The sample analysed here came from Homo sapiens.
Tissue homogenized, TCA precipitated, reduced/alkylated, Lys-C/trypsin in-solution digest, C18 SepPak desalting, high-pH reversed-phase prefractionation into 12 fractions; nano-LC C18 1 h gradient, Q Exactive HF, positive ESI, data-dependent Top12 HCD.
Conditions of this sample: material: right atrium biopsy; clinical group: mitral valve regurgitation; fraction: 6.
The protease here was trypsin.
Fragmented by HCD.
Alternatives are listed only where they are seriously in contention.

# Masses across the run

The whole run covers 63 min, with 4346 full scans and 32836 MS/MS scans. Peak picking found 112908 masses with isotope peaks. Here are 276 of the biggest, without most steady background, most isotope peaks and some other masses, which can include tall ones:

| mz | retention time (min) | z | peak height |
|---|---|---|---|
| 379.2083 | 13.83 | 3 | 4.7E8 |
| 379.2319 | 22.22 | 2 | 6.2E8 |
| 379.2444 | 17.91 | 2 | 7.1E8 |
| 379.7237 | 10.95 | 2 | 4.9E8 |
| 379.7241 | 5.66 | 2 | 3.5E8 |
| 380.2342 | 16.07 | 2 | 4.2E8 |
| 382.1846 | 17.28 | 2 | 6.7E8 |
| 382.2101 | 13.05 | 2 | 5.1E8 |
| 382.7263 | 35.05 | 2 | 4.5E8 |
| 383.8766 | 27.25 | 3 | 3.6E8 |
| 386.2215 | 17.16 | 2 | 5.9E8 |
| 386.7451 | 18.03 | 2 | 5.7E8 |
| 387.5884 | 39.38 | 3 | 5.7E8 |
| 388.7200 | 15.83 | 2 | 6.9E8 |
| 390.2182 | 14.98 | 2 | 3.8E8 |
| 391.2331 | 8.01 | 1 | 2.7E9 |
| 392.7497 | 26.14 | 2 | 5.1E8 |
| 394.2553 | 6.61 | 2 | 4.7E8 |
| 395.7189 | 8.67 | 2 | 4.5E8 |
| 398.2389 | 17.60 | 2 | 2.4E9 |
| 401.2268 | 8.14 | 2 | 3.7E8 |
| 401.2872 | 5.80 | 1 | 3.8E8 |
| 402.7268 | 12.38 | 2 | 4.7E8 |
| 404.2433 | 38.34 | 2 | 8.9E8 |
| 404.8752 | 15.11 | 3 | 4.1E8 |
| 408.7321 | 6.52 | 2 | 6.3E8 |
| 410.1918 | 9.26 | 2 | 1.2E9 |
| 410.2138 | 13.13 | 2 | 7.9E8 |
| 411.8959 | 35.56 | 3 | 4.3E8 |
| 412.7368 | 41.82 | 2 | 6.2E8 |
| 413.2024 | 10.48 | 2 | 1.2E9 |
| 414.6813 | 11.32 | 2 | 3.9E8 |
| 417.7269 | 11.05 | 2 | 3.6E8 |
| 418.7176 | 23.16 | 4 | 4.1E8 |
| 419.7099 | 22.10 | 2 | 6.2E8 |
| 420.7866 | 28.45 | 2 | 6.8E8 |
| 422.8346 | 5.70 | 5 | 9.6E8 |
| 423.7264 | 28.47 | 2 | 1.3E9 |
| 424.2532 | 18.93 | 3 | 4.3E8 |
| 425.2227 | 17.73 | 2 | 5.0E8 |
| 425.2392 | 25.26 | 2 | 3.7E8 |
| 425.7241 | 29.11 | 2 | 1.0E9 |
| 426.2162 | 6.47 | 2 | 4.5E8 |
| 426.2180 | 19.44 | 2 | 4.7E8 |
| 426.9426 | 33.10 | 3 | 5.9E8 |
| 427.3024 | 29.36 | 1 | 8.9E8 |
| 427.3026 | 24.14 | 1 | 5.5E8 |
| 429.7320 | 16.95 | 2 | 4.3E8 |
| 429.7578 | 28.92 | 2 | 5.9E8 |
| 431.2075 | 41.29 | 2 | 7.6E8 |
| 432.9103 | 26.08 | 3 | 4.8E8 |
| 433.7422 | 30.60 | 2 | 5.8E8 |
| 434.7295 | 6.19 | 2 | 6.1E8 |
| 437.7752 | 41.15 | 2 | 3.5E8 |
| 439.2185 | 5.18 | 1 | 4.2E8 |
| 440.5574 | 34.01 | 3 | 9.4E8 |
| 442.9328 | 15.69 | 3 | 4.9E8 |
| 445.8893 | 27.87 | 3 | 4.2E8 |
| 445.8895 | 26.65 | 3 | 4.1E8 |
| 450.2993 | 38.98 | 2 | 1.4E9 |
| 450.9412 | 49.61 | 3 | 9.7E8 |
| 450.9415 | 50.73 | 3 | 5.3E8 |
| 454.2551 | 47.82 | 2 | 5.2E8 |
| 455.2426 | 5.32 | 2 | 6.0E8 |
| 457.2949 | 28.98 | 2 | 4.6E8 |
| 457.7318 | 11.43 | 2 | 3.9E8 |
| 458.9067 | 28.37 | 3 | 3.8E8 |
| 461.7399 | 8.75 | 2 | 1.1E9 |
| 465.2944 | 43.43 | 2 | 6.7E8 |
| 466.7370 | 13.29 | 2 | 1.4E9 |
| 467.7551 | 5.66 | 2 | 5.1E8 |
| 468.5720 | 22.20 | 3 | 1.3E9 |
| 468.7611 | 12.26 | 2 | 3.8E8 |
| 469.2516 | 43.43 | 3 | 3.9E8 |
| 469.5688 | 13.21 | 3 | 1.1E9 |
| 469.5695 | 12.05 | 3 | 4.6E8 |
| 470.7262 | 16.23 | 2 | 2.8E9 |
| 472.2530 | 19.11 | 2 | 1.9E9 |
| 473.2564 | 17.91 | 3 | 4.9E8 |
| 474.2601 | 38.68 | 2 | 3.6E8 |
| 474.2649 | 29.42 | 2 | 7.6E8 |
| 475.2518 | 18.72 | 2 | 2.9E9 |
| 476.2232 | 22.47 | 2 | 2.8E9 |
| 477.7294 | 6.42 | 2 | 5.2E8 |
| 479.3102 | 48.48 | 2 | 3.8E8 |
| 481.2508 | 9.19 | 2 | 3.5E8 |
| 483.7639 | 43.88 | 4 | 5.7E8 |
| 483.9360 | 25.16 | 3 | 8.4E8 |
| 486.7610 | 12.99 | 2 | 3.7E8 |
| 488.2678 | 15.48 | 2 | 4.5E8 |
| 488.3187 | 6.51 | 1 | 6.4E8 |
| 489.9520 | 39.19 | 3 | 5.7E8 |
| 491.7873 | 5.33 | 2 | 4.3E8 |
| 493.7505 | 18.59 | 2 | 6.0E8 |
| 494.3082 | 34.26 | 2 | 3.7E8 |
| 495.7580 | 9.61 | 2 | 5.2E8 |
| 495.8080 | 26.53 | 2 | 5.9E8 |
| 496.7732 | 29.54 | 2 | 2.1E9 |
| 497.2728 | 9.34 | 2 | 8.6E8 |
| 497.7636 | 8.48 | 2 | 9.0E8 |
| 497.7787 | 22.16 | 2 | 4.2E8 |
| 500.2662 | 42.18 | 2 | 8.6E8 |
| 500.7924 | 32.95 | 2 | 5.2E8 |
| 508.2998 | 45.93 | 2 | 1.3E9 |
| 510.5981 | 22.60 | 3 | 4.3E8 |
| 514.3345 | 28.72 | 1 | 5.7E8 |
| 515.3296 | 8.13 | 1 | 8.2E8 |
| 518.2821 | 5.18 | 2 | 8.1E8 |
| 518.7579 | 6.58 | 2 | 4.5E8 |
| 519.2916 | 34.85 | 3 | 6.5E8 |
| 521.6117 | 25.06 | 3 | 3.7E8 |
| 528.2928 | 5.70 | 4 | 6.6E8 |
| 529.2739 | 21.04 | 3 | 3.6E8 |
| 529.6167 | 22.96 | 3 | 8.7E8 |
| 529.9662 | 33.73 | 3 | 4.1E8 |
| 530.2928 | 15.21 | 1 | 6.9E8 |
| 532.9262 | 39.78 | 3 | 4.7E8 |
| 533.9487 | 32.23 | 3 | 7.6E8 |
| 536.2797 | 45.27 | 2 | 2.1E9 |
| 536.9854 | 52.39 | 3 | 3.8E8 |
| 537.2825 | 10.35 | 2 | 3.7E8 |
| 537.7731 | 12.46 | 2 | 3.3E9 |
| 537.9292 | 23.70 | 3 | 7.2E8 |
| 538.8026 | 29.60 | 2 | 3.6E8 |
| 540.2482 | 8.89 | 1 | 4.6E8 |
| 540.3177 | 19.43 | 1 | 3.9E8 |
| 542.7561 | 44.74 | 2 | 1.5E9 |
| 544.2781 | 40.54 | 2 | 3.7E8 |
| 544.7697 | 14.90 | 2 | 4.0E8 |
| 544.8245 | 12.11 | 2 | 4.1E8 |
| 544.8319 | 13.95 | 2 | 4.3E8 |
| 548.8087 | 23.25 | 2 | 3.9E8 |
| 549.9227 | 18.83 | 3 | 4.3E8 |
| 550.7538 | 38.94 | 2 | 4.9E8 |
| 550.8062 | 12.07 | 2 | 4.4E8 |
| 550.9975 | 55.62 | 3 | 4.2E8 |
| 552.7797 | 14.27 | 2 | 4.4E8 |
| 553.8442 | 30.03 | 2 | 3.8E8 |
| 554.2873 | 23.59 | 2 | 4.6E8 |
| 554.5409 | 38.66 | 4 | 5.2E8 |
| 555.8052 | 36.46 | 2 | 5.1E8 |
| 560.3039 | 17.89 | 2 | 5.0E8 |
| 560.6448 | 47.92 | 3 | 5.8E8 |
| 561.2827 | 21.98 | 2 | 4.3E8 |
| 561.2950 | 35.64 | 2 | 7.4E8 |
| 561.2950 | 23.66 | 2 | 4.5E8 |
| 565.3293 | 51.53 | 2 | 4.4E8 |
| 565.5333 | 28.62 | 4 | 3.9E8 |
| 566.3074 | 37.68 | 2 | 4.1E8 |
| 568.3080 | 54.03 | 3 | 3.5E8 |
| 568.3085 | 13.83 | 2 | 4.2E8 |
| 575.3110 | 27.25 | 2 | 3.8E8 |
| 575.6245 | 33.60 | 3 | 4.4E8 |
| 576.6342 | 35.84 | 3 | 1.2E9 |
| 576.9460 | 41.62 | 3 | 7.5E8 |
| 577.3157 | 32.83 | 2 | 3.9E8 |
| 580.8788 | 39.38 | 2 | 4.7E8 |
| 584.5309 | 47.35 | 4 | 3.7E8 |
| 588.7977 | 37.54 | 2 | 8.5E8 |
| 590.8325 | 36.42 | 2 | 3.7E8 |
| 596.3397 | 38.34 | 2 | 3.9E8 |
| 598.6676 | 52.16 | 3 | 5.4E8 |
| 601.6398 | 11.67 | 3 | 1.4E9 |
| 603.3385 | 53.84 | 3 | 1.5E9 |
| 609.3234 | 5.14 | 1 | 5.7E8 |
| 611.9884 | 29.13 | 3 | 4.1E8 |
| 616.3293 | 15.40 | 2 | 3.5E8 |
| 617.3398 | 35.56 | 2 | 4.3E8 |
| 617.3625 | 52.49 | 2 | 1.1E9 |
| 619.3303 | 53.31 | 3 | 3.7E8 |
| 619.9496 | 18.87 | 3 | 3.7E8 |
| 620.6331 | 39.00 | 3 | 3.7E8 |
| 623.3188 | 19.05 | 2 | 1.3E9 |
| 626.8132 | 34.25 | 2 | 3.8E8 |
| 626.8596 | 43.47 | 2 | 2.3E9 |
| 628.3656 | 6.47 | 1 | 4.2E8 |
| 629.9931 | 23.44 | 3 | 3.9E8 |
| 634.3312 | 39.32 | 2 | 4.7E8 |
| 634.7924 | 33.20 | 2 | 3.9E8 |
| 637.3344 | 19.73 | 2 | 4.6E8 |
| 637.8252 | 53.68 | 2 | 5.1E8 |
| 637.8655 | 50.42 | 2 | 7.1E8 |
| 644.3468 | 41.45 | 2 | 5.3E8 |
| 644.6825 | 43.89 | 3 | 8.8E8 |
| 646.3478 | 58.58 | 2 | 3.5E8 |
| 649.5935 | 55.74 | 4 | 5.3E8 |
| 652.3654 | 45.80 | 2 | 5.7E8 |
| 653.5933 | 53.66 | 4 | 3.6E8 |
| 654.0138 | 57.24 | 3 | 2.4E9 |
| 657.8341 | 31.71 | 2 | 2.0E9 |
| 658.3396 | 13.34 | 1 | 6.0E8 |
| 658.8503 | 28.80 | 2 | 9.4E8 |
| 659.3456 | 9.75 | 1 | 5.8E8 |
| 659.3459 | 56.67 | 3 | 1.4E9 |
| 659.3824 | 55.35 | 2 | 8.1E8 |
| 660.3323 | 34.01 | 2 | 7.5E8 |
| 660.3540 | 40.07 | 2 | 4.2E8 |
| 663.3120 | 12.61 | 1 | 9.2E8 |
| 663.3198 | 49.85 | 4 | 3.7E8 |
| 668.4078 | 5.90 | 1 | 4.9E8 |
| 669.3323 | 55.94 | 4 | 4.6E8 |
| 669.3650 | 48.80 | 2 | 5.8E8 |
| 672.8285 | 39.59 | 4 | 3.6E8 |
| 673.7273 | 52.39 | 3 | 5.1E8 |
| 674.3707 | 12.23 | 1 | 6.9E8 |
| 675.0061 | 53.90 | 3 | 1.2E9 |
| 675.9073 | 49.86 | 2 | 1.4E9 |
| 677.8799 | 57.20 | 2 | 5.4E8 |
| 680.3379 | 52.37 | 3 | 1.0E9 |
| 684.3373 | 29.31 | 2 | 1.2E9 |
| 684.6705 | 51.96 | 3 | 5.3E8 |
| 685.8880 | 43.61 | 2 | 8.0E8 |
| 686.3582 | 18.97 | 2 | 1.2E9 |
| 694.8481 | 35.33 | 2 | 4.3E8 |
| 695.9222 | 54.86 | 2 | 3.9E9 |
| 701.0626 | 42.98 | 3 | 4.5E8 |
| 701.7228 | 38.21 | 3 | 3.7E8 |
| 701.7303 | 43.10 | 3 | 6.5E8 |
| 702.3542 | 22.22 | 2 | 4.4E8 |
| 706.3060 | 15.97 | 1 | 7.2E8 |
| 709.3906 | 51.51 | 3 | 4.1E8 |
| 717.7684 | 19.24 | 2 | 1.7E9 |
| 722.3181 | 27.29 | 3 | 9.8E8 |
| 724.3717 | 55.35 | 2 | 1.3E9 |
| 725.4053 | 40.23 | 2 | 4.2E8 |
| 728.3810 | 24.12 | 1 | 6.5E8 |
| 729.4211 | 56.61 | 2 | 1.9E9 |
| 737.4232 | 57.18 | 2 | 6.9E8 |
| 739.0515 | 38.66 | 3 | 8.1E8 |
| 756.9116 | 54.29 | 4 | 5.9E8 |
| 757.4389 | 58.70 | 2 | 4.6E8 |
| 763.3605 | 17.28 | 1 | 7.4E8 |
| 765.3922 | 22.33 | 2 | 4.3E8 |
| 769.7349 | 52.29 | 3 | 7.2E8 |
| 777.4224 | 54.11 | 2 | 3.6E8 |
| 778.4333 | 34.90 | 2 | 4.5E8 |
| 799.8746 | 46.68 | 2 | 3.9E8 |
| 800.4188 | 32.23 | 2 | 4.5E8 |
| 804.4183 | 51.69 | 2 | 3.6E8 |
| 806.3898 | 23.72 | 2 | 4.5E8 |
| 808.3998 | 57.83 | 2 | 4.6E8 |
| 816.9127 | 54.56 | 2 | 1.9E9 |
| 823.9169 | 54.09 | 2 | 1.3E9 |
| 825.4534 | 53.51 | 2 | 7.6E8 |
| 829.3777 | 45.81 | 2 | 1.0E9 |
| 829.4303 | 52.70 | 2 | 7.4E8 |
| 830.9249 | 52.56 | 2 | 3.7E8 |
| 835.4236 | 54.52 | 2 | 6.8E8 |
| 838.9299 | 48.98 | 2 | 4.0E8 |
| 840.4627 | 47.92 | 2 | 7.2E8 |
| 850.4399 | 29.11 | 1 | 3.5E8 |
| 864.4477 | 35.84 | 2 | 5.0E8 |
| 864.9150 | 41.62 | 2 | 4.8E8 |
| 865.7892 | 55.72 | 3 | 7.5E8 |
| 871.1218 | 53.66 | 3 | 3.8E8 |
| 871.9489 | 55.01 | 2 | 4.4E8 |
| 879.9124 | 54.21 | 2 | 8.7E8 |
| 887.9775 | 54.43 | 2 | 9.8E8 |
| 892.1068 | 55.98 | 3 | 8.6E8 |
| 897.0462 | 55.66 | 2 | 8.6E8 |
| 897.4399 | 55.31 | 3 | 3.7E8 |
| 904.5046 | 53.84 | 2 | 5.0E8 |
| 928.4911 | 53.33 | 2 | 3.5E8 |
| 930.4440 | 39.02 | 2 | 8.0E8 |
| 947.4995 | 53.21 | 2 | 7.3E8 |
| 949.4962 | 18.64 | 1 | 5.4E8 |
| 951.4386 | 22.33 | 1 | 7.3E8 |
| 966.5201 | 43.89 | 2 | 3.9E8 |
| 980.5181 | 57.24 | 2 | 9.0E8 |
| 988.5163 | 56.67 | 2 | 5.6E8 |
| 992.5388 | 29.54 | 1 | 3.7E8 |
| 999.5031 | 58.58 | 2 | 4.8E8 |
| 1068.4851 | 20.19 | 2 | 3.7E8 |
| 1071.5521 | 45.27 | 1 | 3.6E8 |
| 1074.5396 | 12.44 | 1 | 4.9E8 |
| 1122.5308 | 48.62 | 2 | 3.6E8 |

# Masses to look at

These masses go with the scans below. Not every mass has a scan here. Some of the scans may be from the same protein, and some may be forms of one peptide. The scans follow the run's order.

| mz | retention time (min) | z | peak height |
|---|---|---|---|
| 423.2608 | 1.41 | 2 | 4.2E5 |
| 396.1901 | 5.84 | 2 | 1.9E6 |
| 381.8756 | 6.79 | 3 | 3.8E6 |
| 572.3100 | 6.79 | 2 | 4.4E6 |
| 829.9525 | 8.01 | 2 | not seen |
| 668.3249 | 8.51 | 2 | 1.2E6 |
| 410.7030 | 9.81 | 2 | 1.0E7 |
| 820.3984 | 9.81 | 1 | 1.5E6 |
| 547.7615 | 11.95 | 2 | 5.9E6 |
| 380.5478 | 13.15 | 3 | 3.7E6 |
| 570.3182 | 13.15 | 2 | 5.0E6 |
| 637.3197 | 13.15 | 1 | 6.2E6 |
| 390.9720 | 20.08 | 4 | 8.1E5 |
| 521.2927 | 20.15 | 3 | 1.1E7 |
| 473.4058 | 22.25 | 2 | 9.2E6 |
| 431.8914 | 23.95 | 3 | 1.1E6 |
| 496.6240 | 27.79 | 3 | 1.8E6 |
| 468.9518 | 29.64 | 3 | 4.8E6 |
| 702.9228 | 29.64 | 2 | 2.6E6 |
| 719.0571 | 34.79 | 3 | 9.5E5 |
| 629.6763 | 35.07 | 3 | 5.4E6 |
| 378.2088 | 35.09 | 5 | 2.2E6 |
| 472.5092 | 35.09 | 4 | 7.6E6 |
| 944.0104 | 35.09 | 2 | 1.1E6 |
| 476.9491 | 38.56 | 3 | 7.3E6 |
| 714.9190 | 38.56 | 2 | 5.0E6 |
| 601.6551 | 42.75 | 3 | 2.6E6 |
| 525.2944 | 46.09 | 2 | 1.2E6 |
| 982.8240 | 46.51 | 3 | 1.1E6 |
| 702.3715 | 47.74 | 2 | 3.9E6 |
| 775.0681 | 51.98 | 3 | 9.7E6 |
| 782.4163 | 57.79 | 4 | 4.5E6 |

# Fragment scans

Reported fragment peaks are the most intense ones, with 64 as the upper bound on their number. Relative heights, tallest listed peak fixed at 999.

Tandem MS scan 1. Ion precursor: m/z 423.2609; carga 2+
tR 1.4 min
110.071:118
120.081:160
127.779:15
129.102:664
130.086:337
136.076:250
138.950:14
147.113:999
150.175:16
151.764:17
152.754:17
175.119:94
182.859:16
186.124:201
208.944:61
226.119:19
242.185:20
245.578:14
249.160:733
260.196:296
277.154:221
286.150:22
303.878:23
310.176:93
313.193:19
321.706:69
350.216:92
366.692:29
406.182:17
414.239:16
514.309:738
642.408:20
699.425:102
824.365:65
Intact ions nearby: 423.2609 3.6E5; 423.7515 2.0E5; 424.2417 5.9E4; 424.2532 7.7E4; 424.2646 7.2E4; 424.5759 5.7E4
Assignments: no ion series assigned
Plausible peptides: no confident match

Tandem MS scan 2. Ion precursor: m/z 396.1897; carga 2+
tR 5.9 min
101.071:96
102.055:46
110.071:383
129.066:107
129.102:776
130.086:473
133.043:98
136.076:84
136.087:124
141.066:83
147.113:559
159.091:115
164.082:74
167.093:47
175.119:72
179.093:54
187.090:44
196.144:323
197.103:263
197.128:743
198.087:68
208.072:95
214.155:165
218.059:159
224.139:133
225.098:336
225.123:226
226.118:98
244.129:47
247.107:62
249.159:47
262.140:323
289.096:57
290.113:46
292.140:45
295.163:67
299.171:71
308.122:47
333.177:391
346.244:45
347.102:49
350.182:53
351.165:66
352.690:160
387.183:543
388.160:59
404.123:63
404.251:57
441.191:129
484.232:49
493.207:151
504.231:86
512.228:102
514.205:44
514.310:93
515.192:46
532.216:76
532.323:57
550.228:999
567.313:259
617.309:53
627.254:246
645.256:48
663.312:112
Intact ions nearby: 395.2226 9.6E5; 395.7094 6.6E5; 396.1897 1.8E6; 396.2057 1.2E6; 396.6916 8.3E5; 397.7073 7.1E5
Assignments: a1+ at 101.071; y1-H2O+ at 129.102; y1-NH3+ at 130.086; immonium C(cam) at 133.043; y1+ at 147.113; a2+ at 214.155; int(GC[Carbamidomethyl]) at 218.059; b2-H2O+ at 224.139; b2-NH3+ at 225.123; y2-H2O+ at 244.129; y4++ at 247.107; y2+ at 262.140; int(GC[Carbamidomethyl]A) at 289.096; b3+ at 299.171; y3+ at 333.177; int(C[Carbamidomethyl]AD) at 347.102; precursor-H2O++ at 387.183; int(GC[Carbamidomethyl]AD) at 404.123; b4-H2O+ at 441.191; y4+ at 493.207; b5-H2O+ at 512.228; y5-H2O+ at 532.216; y5+ at 550.228; b6-H2O+ at 627.254; y6+ at 663.312
Plausible peptides: {"QLGC[Carbamidomethyl]ADK": 0.99}

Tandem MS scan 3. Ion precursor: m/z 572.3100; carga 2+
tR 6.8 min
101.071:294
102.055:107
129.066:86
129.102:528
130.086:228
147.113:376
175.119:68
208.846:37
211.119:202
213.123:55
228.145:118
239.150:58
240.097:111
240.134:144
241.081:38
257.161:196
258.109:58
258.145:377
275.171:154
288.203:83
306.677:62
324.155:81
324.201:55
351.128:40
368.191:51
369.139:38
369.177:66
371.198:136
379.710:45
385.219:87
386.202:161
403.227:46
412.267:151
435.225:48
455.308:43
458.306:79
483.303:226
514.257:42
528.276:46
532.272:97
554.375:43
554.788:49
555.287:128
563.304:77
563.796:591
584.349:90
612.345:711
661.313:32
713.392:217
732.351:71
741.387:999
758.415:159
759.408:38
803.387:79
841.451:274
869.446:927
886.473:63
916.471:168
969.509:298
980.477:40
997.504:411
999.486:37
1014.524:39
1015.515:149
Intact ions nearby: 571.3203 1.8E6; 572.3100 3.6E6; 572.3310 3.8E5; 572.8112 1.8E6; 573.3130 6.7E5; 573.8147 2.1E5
Assignments: immonium Q at 101.071; immonium E at 102.055; y1-H2O+ at 129.102; y1-NH3+ at 130.086; y1+ at 147.113; b2-NH3+ at 211.119; b2+ at 228.145; int(EQ-H2O) at 240.097; y2-H2O+ at 257.161; int(EQ) at 258.109; y2-NH3+ at 258.145; y2+ at 275.171; b6++ at 306.677; b3-NH3+ at 324.201; b7++ at 371.198; y3-H2O+ at 385.219; y3-NH3+ at 386.202; y3+ at 403.227; b4+ at 412.267; b8++ at 435.225; a5+ at 455.308; b5+ at 483.303; y4-H2O+ at 514.257; y9-NH3++ at 528.276; y4+ at 532.272; precursor-H2O++ at 563.304; precursor-NH3++ at 563.796; a6+ at 584.349; b6+ at 612.345; y5+ at 661.313; a7+ at 713.392; y6+ at 732.351; b7+ at 741.387; y7+ at 803.387; a8+ at 841.451; b8+ at 869.446; y8+ at 916.471; a9+ at 969.509; b9-NH3+ at 980.477; b9+ at 997.504
Plausible peptides: {"ARLAAEEQQK": 0.99}

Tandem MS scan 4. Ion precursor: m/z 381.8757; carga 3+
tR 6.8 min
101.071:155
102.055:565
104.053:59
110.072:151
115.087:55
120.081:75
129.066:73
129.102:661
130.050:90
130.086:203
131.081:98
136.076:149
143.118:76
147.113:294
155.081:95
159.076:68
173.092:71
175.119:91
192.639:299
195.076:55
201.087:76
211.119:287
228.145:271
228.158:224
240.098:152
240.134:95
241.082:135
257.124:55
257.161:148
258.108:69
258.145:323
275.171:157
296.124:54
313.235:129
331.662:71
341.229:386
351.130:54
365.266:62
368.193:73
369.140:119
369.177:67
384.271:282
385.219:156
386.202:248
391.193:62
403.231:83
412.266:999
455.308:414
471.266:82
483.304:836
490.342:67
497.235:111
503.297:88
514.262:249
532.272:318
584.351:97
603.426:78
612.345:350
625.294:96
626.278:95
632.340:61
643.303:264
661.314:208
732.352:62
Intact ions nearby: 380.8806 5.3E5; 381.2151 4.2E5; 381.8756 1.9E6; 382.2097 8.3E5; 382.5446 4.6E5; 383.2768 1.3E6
Same neutral mass as scan 3, in a different charge state and at about the same time. Shared peaks include that scan's b5+, b6+, y1+, y2+, y3+, y4+, y5+ and y6+.
Assignments: immonium Q at 101.071; immonium E at 102.055; y1-H2O+ at 129.102; y1-NH3+ at 130.086; y1+ at 147.113; int(AE-CO) at 173.092; int(AE) at 201.087; b2-NH3+ at 211.119; b2+ at 228.145; int(EQ-H2O) at 240.098; int(QQ) at 257.124; y2-H2O+ at 257.161; int(EQ) at 258.108; y2-NH3+ at 258.145; y2+ at 275.171; a3+ at 313.235; b3+ at 341.229; a4+ at 384.271; y3-H2O+ at 385.219; y3-NH3+ at 386.202; y3+ at 403.231; b4+ at 412.266; a5+ at 455.308; b5+ at 483.304; y4-H2O+ at 514.262; y4+ at 532.272; a6+ at 584.351; b6+ at 612.345; y5-H2O+ at 643.303; y5+ at 661.314; y6+ at 732.352
Plausible peptides: {"ARLAAEEQQK": 0.99}

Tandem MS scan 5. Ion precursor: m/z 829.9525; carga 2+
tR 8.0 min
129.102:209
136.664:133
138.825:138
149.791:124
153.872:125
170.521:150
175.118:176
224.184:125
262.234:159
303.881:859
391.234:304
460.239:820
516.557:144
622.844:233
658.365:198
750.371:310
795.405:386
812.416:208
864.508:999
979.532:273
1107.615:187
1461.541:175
Assignments: y1+ at 175.118; y10++ at 622.844; y11++ at 658.365; b7+ at 795.405; y7+ at 864.508; y8+ at 979.532; y9+ at 1107.615
Plausible peptides: {"TLEAHKDPHKEVVR": 0.90}

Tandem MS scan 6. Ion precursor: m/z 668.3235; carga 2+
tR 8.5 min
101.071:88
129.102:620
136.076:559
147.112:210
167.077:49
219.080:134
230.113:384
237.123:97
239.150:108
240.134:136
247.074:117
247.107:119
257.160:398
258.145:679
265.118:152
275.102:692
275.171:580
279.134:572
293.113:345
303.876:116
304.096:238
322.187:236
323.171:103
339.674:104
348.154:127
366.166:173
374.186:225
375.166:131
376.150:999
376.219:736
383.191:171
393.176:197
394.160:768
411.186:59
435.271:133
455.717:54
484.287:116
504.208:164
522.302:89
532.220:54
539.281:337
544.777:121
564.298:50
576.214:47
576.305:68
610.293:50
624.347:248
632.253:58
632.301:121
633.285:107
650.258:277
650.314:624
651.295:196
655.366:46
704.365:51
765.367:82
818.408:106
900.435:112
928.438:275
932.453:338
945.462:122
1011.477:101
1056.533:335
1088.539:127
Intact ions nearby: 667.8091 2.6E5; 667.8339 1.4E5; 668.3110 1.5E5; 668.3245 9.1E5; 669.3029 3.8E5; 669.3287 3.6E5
Assignments: no ion series assigned
Plausible peptides: no reliable match

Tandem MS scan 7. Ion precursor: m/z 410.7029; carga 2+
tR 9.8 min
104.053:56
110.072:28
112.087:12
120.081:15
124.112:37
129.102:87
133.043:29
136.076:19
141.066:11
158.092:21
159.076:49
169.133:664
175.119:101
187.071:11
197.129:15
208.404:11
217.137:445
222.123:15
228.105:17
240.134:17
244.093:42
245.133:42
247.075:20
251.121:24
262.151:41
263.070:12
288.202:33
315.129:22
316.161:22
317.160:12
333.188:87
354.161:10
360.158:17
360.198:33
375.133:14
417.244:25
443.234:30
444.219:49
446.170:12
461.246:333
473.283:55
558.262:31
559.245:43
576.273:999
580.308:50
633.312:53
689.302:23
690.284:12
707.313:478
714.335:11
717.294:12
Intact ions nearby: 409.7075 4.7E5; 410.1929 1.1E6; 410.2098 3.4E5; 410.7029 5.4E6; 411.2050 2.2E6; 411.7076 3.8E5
Assignments: immonium M at 104.053; immonium R-NH3 at 112.087; int(AS-H2O) at 141.066; y1-NH3+ at 158.092; int(AS) at 159.076; y1+ at 175.119; a2+ at 217.137; y4-H2O++ at 222.123; int(DQ) at 244.093; b2+ at 245.133; int(MD) at 247.075; y2+ at 262.151; int(DQA) at 315.129; y3-NH3+ at 316.161; y3+ at 333.188; y6++ at 354.161; b3+ at 360.158; int(MDQ) at 375.133; y4-H2O+ at 443.234; y4-NH3+ at 444.219; int(MDQA) at 446.170; y4+ at 461.246; y5-H2O+ at 558.262; y5+ at 576.273; y6-H2O+ at 689.302; y6-NH3+ at 690.284; y6+ at 707.313
Plausible peptides: {"LMDQASR": 0.99}

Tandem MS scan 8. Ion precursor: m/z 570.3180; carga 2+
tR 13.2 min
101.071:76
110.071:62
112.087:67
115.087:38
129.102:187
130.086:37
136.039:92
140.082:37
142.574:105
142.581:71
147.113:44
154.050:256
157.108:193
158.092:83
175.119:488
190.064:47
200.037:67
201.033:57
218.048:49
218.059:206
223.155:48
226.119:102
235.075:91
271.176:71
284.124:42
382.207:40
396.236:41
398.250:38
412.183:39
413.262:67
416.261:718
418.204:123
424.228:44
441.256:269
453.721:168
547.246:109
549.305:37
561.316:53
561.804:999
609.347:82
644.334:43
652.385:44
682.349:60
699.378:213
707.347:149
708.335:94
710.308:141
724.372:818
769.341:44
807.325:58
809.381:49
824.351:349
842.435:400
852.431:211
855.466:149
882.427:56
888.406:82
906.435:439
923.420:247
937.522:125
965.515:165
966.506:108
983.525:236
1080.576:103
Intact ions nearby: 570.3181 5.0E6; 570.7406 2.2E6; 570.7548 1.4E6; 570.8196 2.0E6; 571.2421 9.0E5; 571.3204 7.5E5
Assignments: immonium Q at 101.071; immonium R-NH3 at 112.087; y1-H2O+ at 157.108; y1-NH3+ at 158.092; y1+ at 175.119; y2-NH3+ at 271.176; int(PAD) at 284.124; int(QGVP) at 382.207; y3-H2O+ at 398.250; int(PADQ) at 412.183; a4+ at 413.262; y3+ at 416.261; b8-NH3++ at 418.204; b4-NH3+ at 424.228; b4+ at 441.256; precursor-H2O++ at 561.316; precursor-NH3++ at 561.804; b6+ at 609.347; y6-NH3+ at 682.349; y6+ at 699.378; b7-NH3+ at 707.347; b7+ at 724.372; b8+ at 852.431; y8+ at 855.466; a9+ at 937.522; b9+ at 965.515; y9-NH3+ at 966.506; y9+ at 983.525
Plausible peptides: {"RQGVPADQLR": 0.99}

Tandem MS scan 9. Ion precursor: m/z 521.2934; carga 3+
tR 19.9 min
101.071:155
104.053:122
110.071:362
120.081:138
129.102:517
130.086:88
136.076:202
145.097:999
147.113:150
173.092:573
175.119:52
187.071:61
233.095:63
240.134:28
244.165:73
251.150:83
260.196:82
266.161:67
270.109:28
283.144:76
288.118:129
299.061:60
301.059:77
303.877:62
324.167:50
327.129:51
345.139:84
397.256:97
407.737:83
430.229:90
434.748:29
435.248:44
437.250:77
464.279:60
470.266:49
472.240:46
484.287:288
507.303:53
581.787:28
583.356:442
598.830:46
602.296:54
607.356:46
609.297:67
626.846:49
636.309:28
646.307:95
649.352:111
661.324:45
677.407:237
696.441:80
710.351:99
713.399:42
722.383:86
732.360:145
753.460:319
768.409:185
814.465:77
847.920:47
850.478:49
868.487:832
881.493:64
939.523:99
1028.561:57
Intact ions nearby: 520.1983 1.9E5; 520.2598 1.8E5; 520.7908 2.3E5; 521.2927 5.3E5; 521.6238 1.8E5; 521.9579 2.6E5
Assignments: immonium Q at 101.071; immonium H at 110.071; immonium F at 120.081; y1-H2O+ at 129.102; y1-NH3+ at 130.086; immonium Y at 136.076; y1+ at 147.113; y2-H2O+ at 266.161; y11-NH3++ at 626.846; y7+ at 768.409; b7+ at 850.478; y8+ at 881.493; y9+ at 1028.561
Plausible peptides: {"YKQLFLGGVDRHK as its M+1 isotope": 0.75, "HKTGPNLHGLFGRK": 0.20}
The fragments do not clearly separate these candidates.

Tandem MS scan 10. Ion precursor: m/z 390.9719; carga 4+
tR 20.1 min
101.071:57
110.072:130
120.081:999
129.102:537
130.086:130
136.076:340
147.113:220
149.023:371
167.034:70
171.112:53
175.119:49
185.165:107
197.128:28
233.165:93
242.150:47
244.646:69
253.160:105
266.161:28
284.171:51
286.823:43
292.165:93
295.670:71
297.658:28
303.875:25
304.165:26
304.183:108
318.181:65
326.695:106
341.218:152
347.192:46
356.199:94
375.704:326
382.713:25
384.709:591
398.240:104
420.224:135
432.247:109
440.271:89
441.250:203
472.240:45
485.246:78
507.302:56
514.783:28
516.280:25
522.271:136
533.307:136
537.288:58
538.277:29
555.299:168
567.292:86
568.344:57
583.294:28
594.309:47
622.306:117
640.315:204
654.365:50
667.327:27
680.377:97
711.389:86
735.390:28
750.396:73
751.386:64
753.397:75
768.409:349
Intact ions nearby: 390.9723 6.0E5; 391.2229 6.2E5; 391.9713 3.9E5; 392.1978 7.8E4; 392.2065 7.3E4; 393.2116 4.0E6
Assignments: immonium Q at 101.071; immonium H at 110.072; immonium F at 120.081; y1-H2O+ at 129.102; y1-NH3+ at 130.086; immonium Y at 136.076; y1+ at 147.113; int(LG) at 171.112; int(QL) at 242.150; y2-H2O+ at 266.161; y2+ at 284.171; b2+ at 292.165; y11++++ at 318.181; y6-H2O++ at 347.192; y6++ at 356.199; y7-H2O++ at 375.704; y7++ at 384.709; b3+ at 420.224; y8-H2O++ at 432.247; y3+ at 440.271; y8++ at 441.250; y9++ at 514.783; b4-NH3+ at 516.280; b4+ at 533.307; y4-H2O+ at 537.288; y4-NH3+ at 538.277; y4+ at 555.299; y5+ at 654.365; b5+ at 680.377; y6+ at 711.389; y7-H2O+ at 750.396; y7-NH3+ at 751.386; y7+ at 768.409
Plausible peptides: {"YKQLFLGGVDRHK": 0.99}

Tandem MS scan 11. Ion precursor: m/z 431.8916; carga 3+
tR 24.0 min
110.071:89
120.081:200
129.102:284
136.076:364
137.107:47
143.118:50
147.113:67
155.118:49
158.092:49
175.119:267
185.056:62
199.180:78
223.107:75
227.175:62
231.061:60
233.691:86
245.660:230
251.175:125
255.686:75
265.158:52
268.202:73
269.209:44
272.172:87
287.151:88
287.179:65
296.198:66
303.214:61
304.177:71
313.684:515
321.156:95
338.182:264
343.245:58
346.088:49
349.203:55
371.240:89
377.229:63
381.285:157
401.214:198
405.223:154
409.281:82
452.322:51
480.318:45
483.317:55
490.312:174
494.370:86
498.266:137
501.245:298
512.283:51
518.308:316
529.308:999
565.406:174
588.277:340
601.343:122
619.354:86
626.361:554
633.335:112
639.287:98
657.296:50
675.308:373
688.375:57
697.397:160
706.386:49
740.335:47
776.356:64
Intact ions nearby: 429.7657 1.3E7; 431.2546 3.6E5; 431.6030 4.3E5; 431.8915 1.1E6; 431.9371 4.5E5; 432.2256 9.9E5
Assignments: immonium F at 120.081; immonium Y at 136.076; y1-NH3+ at 158.092; y1+ at 175.119; b2-NH3+ at 287.151; b2+ at 304.177; y2-NH3+ at 321.156; y2+ at 338.182; int(RTI) at 371.240; a3+ at 377.229; b3+ at 405.223; a4+ at 490.312; y3+ at 501.245; b4+ at 518.308; y4+ at 588.277; b5-H2O+ at 601.343; b5+ at 619.354; y5-H2O+ at 657.296; y5+ at 675.308; b6-H2O+ at 688.375; b6+ at 706.386; y6+ at 776.356
Plausible peptides: {"FRTITSSYYR": 0.99}

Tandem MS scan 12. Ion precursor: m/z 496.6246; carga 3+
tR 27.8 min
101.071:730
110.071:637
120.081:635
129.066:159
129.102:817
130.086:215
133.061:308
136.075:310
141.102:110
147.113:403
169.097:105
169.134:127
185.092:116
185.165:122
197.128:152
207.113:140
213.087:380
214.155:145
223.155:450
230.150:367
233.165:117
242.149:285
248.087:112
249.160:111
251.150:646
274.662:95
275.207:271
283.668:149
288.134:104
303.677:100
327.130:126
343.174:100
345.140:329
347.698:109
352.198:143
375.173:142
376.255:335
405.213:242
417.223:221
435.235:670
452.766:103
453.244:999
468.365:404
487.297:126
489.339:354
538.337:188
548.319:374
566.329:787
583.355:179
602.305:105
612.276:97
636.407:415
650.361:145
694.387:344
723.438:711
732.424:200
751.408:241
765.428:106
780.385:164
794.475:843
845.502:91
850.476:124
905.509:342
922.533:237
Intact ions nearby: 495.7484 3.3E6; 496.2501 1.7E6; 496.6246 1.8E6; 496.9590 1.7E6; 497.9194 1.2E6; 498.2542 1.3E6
Assignments: immonium Q at 101.071; immonium H at 110.071; immonium F at 120.081; y1-H2O+ at 129.102; y1-NH3+ at 130.086; y1+ at 147.113; int(LQ-CO) at 214.155; a2+ at 223.155; int(TK) at 230.150; int(LQ) at 242.149; b2+ at 251.150; b5-H2O++ at 274.662; y2+ at 275.207; b5++ at 283.668; b6++ at 347.698; b3+ at 352.198; y3+ at 376.255; b4-H2O+ at 435.235; y8-H2O++ at 452.766; b4+ at 453.244; y4+ at 489.339; a5+ at 538.337; b5-H2O+ at 548.319; b5+ at 566.329; y5+ at 636.407; b6+ at 694.387; y6+ at 723.438; b7+ at 765.428; y7+ at 794.475; y8-NH3+ at 905.509; y8+ at 922.533
Plausible peptides: {"HITTLQASFLTKK": 0.99}

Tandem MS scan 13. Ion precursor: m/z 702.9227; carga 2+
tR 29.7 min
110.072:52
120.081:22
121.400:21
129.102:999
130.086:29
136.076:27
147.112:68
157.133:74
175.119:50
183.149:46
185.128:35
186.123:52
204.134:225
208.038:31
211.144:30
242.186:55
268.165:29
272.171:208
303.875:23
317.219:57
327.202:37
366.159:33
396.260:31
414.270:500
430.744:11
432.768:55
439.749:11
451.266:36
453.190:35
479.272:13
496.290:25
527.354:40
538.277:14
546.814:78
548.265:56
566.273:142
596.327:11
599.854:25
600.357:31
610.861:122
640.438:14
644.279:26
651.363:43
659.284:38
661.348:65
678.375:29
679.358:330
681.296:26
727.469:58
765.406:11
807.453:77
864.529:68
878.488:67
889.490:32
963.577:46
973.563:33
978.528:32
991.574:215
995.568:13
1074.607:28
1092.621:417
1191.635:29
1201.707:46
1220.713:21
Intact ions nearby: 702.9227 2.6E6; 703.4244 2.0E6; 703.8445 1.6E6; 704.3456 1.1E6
Assignments: immonium H at 110.072; y1-H2O+ at 129.102; y1-NH3+ at 130.086; y1+ at 147.112; a2+ at 157.133; int(IP-CO) at 183.149; b2+ at 185.128; y2-H2O+ at 186.123; y2+ at 204.134; int(IP) at 211.144; int(LK) at 242.186; int(PLG) at 268.165; y3+ at 317.219; int(PMH) at 366.159; y4-H2O+ at 396.260; y4+ at 414.270; b8-H2O++ at 430.744; y8++ at 432.768; b8++ at 439.749; int(HSLI) at 451.266; int(PMHS) at 453.190; b9++ at 496.290; y5+ at 527.354; y10++ at 546.814; int(PMHSL) at 566.273; y11++ at 610.861; y6+ at 640.438; b6-NH3+ at 661.348; b6+ at 678.375; int(PMHSLI) at 679.358; y7+ at 727.469; b7+ at 765.406; y8+ at 864.529; b8+ at 878.488; a9+ at 963.577; b9-H2O+ at 973.563; b9+ at 991.574; y9+ at 995.568; y10-H2O+ at 1074.607; y10+ at 1092.621; b11+ at 1201.707; y11+ at 1220.713
Plausible peptides: {"ALKPMHSLIPLGK": 0.99}

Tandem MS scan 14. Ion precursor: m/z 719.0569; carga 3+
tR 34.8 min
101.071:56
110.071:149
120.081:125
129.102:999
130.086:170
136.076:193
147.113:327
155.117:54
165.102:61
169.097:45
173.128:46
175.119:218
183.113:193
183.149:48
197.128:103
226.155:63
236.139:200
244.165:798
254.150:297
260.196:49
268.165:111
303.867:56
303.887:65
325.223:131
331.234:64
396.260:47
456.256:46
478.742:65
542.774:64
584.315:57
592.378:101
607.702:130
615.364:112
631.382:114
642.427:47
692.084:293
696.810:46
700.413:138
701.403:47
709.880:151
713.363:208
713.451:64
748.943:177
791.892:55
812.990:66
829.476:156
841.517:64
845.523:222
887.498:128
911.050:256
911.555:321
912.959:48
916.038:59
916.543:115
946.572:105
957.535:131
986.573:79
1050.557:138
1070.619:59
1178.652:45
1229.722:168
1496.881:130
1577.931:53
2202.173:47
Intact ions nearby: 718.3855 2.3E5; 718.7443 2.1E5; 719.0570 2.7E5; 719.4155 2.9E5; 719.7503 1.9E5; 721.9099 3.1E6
Assignments: immonium Q at 101.071; y1-H2O+ at 129.102; y1-NH3+ at 130.086; y1+ at 147.113; y2+ at 260.196; y3+ at 331.234; b4+ at 456.256; b8++ at 478.742; b9++ at 542.774; b5+ at 584.315; b6+ at 713.363; b13++ at 791.892; y7+ at 829.476; y8+ at 957.535; y9+ at 1070.619
Plausible peptides: {"ERVAQEKDQLQEQLQALK as its M+1 isotope": 0.99}

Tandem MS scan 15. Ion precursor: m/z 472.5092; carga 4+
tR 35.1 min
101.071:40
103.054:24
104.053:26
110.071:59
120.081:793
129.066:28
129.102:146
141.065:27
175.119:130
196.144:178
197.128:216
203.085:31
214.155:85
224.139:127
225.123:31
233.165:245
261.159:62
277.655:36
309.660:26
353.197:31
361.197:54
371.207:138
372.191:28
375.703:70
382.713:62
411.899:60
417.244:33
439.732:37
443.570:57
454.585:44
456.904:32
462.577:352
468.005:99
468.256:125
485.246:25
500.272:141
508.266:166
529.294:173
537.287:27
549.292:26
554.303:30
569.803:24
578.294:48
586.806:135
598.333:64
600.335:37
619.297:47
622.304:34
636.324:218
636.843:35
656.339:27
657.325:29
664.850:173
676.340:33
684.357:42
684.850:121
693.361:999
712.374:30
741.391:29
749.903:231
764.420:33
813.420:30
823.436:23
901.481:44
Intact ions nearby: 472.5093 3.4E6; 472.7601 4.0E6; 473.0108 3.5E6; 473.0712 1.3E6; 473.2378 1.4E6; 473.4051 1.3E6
Assignments: a1+ at 101.071; immonium H at 110.071; immonium F at 120.081; y1+ at 175.119; a2+ at 214.155; b2-H2O+ at 224.139; b2-NH3+ at 225.123; int(LF-CO) at 233.165; int(LF) at 261.159; y7+++ at 353.197; y2+ at 361.197; b3-H2O+ at 371.207; b3-NH3+ at 372.191; y5++ at 382.713; y10+++ at 443.570; y11+++ at 462.577; precursor-H2O++++ at 468.005; precursor-NH3++++ at 468.256; y12+++ at 500.272; y3+ at 508.266; y7++ at 529.294; int(DRHK) at 537.287; y13+++ at 549.292; y8-NH3++ at 578.294; y8++ at 586.806; b6-H2O+ at 598.333; y4-NH3+ at 619.297; y4+ at 636.324; y10-NH3++ at 656.339; y10++ at 664.850; y11-H2O++ at 684.357; y11-NH3++ at 684.850; y11++ at 693.361; y12-NH3++ at 741.391; y12++ at 749.903; y5+ at 764.420; b8-NH3+ at 813.420; y13++ at 823.436; y6+ at 901.481
Plausible peptides: {"QLFLGGVDRHKQFWR": 0.99}

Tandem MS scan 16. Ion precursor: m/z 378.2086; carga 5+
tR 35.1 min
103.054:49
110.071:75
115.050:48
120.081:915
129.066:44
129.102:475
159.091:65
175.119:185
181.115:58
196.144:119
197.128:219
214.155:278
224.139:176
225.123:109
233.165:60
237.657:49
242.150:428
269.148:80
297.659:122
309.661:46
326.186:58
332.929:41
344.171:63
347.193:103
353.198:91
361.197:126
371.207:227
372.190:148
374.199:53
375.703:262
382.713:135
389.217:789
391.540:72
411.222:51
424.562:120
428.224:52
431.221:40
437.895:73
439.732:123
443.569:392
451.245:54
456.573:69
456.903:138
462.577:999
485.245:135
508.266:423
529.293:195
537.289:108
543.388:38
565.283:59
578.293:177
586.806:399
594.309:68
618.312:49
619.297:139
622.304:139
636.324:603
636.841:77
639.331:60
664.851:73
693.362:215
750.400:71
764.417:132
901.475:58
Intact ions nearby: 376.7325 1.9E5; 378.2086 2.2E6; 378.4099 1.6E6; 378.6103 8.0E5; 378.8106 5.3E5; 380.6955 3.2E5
The same neutral mass as scan 15, at another charge and at about the same time. Recurring here: scan 15's y6+, y7++, y7+++, y8++, y10++, y10+++, y11++ and y11+++.
Assignments: immonium H at 110.071; int(GG) at 115.050; immonium F at 120.081; immonium W at 159.091; y1+ at 175.119; a2+ at 214.155; b2-H2O+ at 224.139; b2-NH3+ at 225.123; b2+ at 242.150; y2-NH3+ at 344.171; y7+++ at 353.198; y2+ at 361.197; b3-H2O+ at 371.207; b3-NH3+ at 372.190; y5-NH3++ at 374.199; y5++ at 382.713; b3+ at 389.217; y8+++ at 391.540; y9+++ at 424.562; int(GVDR) at 428.224; y10+++ at 443.569; y6++ at 451.245; y11+++ at 462.577; y3+ at 508.266; y7++ at 529.293; int(DRHK) at 537.289; y8-NH3++ at 578.293; y8++ at 586.806; y4-H2O+ at 618.312; y4-NH3+ at 619.297; y4+ at 636.324; y10++ at 664.851; y11++ at 693.362; y5+ at 764.417; y6+ at 901.475
Plausible peptides: {"QLFLGGVDRHKQFWR": 0.99}

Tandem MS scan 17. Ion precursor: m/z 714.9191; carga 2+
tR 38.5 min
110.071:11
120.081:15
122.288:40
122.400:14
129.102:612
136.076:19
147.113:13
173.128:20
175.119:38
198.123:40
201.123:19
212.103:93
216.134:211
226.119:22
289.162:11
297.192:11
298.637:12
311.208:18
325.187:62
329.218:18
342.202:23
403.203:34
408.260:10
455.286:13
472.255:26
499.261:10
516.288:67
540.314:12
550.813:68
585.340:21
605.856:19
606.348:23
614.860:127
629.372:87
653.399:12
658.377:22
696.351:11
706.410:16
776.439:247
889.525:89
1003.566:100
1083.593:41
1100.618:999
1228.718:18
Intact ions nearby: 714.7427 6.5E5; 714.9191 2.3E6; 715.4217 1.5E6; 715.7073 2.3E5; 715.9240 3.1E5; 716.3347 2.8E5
Assignments: immonium F at 120.081; a2+ at 173.128; y1+ at 175.119; int(SK-H2O) at 198.123; b2+ at 201.123; int(PN) at 212.103; int(SK) at 216.134; y2+ at 289.162; b3-H2O+ at 311.208; int(PNI) at 325.187; b3+ at 329.218; y3+ at 403.203; b4-H2O+ at 408.260; int(PNIF) at 472.255; y4-NH3+ at 499.261; y4+ at 516.288; b5+ at 540.314; y9++ at 550.813; int(PNIFI) at 585.340; y10-NH3++ at 606.348; y10++ at 614.860; y5+ at 629.372; b6+ at 653.399; y11++ at 658.377; precursor-NH3++ at 706.410; y6+ at 776.439; y7+ at 889.525; y8+ at 1003.566; y9-NH3+ at 1083.593; y9+ at 1100.618; y10+ at 1228.718
Plausible peptides: {"LSKPNIFILNNR": 0.99}

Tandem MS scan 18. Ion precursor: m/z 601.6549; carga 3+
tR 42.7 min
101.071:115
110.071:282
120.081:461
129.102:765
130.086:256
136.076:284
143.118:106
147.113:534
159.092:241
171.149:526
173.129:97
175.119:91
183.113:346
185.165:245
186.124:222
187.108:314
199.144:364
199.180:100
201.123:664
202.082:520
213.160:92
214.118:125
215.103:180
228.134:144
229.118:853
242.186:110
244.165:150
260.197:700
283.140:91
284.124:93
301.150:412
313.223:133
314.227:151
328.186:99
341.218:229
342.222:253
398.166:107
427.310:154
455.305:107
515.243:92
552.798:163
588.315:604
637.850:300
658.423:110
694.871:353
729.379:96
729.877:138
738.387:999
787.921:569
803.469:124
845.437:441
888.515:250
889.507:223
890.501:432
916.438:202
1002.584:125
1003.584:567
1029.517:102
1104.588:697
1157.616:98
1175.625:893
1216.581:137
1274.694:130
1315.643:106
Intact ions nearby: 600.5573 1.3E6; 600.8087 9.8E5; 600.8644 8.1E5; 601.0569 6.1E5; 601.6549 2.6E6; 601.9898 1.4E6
Assignments: y1-H2O+ at 129.102; y1-NH3+ at 130.086; y1+ at 147.113; int(NV-CO) at 186.124; int(VS) at 187.108; a2+ at 201.123; int(SN) at 202.082; int(NV) at 214.118; int(DV) at 215.103; b2+ at 229.118; y2-H2O+ at 242.186; y2+ at 260.197; int(VSN-H2O) at 283.140; int(VSN) at 301.150; b3+ at 328.186; y9++ at 552.798; y10++ at 588.315; y11++ at 637.850; y5+ at 658.423; y12++ at 694.871; y13-H2O++ at 729.379; y13-NH3++ at 729.877; y13++ at 738.387; y14++ at 787.921; y15++ at 845.437; y7+ at 888.515; y9+ at 1104.588; y10-H2O+ at 1157.616; y10+ at 1175.625; y11+ at 1274.694
Plausible peptides: {"LDVSNVATDTERLELK": 0.99}

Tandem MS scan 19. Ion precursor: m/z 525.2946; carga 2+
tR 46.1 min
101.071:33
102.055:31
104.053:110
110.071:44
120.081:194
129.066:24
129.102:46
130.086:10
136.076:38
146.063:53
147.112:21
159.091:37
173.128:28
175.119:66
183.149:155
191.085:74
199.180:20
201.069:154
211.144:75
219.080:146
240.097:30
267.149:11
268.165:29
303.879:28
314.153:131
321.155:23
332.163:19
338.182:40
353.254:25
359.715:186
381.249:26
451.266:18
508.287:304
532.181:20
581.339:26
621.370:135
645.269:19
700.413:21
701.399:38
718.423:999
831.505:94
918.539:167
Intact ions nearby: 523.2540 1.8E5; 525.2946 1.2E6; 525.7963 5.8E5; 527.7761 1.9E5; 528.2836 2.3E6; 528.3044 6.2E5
Assignments: immonium M at 104.053; immonium Y at 136.076; y1+ at 175.119; int(LP-CO) at 183.149; a2+ at 191.085; b2-H2O+ at 201.069; int(LP) at 211.144; b2+ at 219.080; int(PIG) at 268.165; b3-H2O+ at 314.153; y2-NH3+ at 321.155; b3+ at 332.163; y2+ at 338.182; y6++ at 359.715; int(LPIG) at 381.249; y3+ at 451.266; y4+ at 508.287; y5+ at 621.370; y6-NH3+ at 701.399; y6+ at 718.423; y7+ at 831.505; y8+ at 918.539
Plausible peptides: {"MSLPIGIYR": 0.99}

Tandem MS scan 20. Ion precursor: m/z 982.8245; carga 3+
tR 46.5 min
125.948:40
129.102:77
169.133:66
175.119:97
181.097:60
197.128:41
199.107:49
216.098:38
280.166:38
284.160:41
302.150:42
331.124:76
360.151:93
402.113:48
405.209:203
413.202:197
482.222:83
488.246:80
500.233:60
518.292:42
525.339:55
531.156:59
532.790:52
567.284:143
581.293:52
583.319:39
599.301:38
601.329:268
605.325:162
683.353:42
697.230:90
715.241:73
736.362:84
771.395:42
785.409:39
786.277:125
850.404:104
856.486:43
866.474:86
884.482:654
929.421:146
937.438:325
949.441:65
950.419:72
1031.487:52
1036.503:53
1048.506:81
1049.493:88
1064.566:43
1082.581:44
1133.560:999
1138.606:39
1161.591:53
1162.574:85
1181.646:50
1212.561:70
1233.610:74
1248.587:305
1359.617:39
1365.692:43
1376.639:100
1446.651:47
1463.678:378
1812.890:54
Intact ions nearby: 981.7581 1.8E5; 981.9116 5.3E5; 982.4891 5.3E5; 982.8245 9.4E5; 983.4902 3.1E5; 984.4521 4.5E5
Assignments: int(VP-CO) at 169.133; y1+ at 175.119; int(PT-H2O) at 181.097; int(VP) at 197.128; int(PT) at 199.107; int(SQ) at 216.098; int(PSV) at 284.160; int(SQD) at 331.124; b4+ at 360.151; y3+ at 405.209; int(PTVD) at 413.202; b5+ at 488.246; int(PTVDS) at 500.233; y4+ at 518.292; b11-H2O++ at 532.790; y10++ at 567.284; b6-H2O+ at 583.319; int(PTVDSV) at 599.301; b6+ at 601.329; y5+ at 605.325; b14-H2O++ at 683.353; y6+ at 736.362; b8+ at 785.409; y7+ at 850.404; a9+ at 856.486; b9-H2O+ at 866.474; b9+ at 884.482; y8+ at 937.438; y19++ at 1031.487; y9+ at 1036.503; b11-H2O+ at 1064.566; b11+ at 1082.581; y10+ at 1133.560; b12+ at 1181.646; y11+ at 1248.587; y12-NH3+ at 1359.617; b14-H2O+ at 1365.692; y12+ at 1376.639; y13-NH3+ at 1446.651; y13+ at 1463.678; b18+ at 1812.890
Plausible peptides: {"SSNAKLPSVPTVDSVSQDPVSNMSITER as its M+1 isotope": 0.99}

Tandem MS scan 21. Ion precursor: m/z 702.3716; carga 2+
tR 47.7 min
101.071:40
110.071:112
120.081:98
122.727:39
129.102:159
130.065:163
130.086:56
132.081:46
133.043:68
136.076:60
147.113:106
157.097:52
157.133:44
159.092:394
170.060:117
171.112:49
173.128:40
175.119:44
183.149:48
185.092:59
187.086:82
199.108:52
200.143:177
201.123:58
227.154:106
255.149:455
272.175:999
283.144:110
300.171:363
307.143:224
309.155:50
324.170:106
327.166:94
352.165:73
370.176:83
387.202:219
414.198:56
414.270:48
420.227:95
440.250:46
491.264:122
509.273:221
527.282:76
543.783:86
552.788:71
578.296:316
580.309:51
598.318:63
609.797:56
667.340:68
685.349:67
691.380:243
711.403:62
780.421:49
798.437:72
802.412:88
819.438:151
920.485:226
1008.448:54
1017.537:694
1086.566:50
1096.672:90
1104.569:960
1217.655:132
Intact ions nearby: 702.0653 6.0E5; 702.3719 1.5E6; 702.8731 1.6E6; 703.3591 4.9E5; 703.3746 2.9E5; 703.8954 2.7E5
Assignments: immonium Q at 101.071; y1-H2O+ at 129.102; y1-NH3+ at 130.086; immonium C(cam) at 133.043; y1+ at 147.113; int(SP-CO) at 157.097; immonium W at 159.092; int(PT-CO) at 171.112; int(LS-CO) at 173.128; int(SP) at 185.092; int(PT) at 199.108; int(LS) at 201.123; a2+ at 272.175; b2+ at 300.171; y2+ at 307.143; int(PTQ-H2O) at 309.155; int(PTQ) at 327.166; b3+ at 387.202; int(SPTQ) at 414.198; y3+ at 420.227; int(PTQL) at 440.250; y4+ at 491.264; y9++ at 509.273; int(PTQLS) at 527.282; y10-H2O++ at 543.783; y10++ at 552.788; y5+ at 578.296; int(PTQLSA) at 598.318; y6+ at 691.380; y7-NH3+ at 802.412; y7+ at 819.438; y8+ at 920.485; y9+ at 1017.537; y10-H2O+ at 1086.566; y10+ at 1104.569; y11+ at 1217.655
Plausible peptides: {"WLSPTQLSALC[Carbamidomethyl]K": 0.99}

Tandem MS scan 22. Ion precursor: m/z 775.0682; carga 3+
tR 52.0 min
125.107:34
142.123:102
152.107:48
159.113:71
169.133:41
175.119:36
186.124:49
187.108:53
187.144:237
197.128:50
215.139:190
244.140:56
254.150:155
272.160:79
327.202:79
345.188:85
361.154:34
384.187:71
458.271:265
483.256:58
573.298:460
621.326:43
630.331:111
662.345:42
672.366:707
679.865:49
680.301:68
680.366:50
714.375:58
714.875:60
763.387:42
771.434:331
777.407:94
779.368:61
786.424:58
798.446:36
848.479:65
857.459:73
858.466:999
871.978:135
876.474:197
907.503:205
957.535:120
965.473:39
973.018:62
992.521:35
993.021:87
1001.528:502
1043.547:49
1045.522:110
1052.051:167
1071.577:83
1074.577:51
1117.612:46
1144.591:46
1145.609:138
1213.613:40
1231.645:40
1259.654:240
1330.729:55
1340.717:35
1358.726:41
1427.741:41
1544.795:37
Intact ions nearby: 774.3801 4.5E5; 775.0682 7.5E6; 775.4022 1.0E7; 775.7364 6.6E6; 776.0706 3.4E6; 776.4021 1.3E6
Assignments: no ion series assigned
Plausible peptides: unknown

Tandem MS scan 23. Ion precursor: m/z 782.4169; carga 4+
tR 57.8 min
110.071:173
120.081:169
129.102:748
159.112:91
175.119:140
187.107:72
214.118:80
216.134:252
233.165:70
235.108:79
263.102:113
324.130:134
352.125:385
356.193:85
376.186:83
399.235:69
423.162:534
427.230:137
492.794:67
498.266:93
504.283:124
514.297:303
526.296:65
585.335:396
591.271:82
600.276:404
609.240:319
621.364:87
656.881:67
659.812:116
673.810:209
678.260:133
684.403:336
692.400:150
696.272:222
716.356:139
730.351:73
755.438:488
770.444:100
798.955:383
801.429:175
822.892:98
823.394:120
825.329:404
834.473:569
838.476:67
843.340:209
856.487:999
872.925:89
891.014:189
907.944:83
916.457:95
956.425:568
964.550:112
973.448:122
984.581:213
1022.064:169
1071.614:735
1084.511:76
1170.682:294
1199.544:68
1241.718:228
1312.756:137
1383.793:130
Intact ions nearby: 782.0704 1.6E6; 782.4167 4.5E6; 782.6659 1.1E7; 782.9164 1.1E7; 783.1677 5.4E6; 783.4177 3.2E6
Assignments: immonium H at 110.071; immonium F at 120.081; int(VS-CO) at 159.112; y1+ at 175.119; int(VS) at 187.107; int(GGV) at 214.118; int(SK) at 216.134; int(SF) at 235.108; int(DF) at 263.102; a3+ at 324.130; b3+ at 352.125; int(DFL) at 376.186; y3-H2O+ at 399.235; b4+ at 423.162; y9++ at 492.794; int(FLKD) at 504.283; y4+ at 514.297; y5+ at 585.335; b10-H2O++ at 591.271; b10++ at 600.276; b5+ at 609.240; y12++ at 621.364; y13++ at 656.881; b11++ at 673.810; b6-H2O+ at 678.260; y6+ at 684.403; y14++ at 692.400; b6+ at 696.272; b12++ at 730.351; y7+ at 755.438; y16++ at 770.444; y17++ at 798.955; b15++ at 822.892; b15++ 13C at 823.394; b7-H2O+ at 825.329; y18++ at 834.473; y8-H2O+ at 838.476; b7+ at 843.340; y8+ at 856.487; y19++ at 891.014; b17++ at 907.944; b8+ at 956.425; y20++ at 964.550; y9+ at 984.581; y21++ at 1022.064; y10+ at 1071.614; b9+ at 1084.511; y11+ at 1170.682; b10+ at 1199.544; y12+ at 1241.718; y13+ at 1312.756; y14+ at 1383.793
Plausible peptides: {"[Acetyl]-GDHAWSFLKDFLAGGVAAAVSKTAVAPIER": 0.99}

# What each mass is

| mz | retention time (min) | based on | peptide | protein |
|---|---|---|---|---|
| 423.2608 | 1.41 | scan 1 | not assigned | - |
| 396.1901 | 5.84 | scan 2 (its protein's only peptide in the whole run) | QLGC[Carbamidomethyl]ADK | CD163 (rests on one peptide) |
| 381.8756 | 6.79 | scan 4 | ARLAAEEQQK | PDE1C |
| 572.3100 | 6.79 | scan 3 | ARLAAEEQQK | PDE1C |
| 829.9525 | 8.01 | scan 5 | TLEAHKDPHKEVVR | CLASP2 |
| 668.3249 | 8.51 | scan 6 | not assigned | - |
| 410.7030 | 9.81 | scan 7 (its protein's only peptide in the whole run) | LMDQASR | NAA10 (or a close relative) (rests on one peptide) |
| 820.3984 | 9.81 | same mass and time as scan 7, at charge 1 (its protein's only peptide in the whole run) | LMDQASR | NAA10 (or a close relative) (rests on one peptide) |
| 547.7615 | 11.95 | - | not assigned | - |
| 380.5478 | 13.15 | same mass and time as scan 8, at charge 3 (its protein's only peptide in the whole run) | RQGVPADQLR | PRKN (rests on one peptide) |
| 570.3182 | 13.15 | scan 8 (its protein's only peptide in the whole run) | RQGVPADQLR | PRKN (rests on one peptide) |
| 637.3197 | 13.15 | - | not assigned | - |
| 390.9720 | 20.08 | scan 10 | YKQLFLGGVDRHK | SLC25A4 |
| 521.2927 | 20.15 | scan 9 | YKQLFLGGVDRHK as its M+1 isotope (uncertain) | SLC25A4, if the peptide is right |
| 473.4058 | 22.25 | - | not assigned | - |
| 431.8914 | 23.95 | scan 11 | FRTITSSYYR | RAB1A (or a close relative) |
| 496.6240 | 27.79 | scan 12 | HITTLQASFLTKK | RAB21 |
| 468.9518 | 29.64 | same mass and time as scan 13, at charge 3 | ALKPMHSLIPLGK | LRBA |
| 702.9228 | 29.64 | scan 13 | ALKPMHSLIPLGK | LRBA |
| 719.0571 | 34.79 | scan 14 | ERVAQEKDQLQEQLQALK as its M+1 isotope | NUMA1 |
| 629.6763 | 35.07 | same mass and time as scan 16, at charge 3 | QLFLGGVDRHKQFWR | SLC25A4 |
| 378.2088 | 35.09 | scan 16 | QLFLGGVDRHKQFWR | SLC25A4 |
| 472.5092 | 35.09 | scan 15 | QLFLGGVDRHKQFWR | SLC25A4 |
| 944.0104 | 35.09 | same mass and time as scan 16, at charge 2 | QLFLGGVDRHKQFWR | SLC25A4 |
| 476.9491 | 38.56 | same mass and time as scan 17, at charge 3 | LSKPNIFILNNR | MFN1 |
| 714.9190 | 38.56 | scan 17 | LSKPNIFILNNR | MFN1 |
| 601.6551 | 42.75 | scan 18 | LDVSNVATDTERLELK | LRBA |
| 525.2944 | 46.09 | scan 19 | MSLPIGIYR | KIAA1191 |
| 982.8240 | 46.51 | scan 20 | SSNAKLPSVPTVDSVSQDPVSNMSITER as its M+1 isotope | LRBA |
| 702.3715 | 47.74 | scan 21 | WLSPTQLSALC[Carbamidomethyl]K | RNF14 |
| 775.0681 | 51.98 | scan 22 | not assigned | - |
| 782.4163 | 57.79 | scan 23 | [Acetyl]-GDHAWSFLKDFLAGGVAAAVSKTAVAPIER | SLC25A4 |

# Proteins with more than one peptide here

- Scans 10, 15, 16 and 23: 3 peptides of ADP/ATP translocase 1 (SLC25A4, P12235). These scans cover residues 2-31 and 95-111 of its 298 residues. Scan 9 may belong here too.
- Scans 13, 18 and 20: 3 peptides of Lipopolysaccharide-responsive and beige-like anchor protein (LRBA, P50851). These scans cover residues 1244-1259, 1471-1483 and 1772-1799 of its 2863 residues.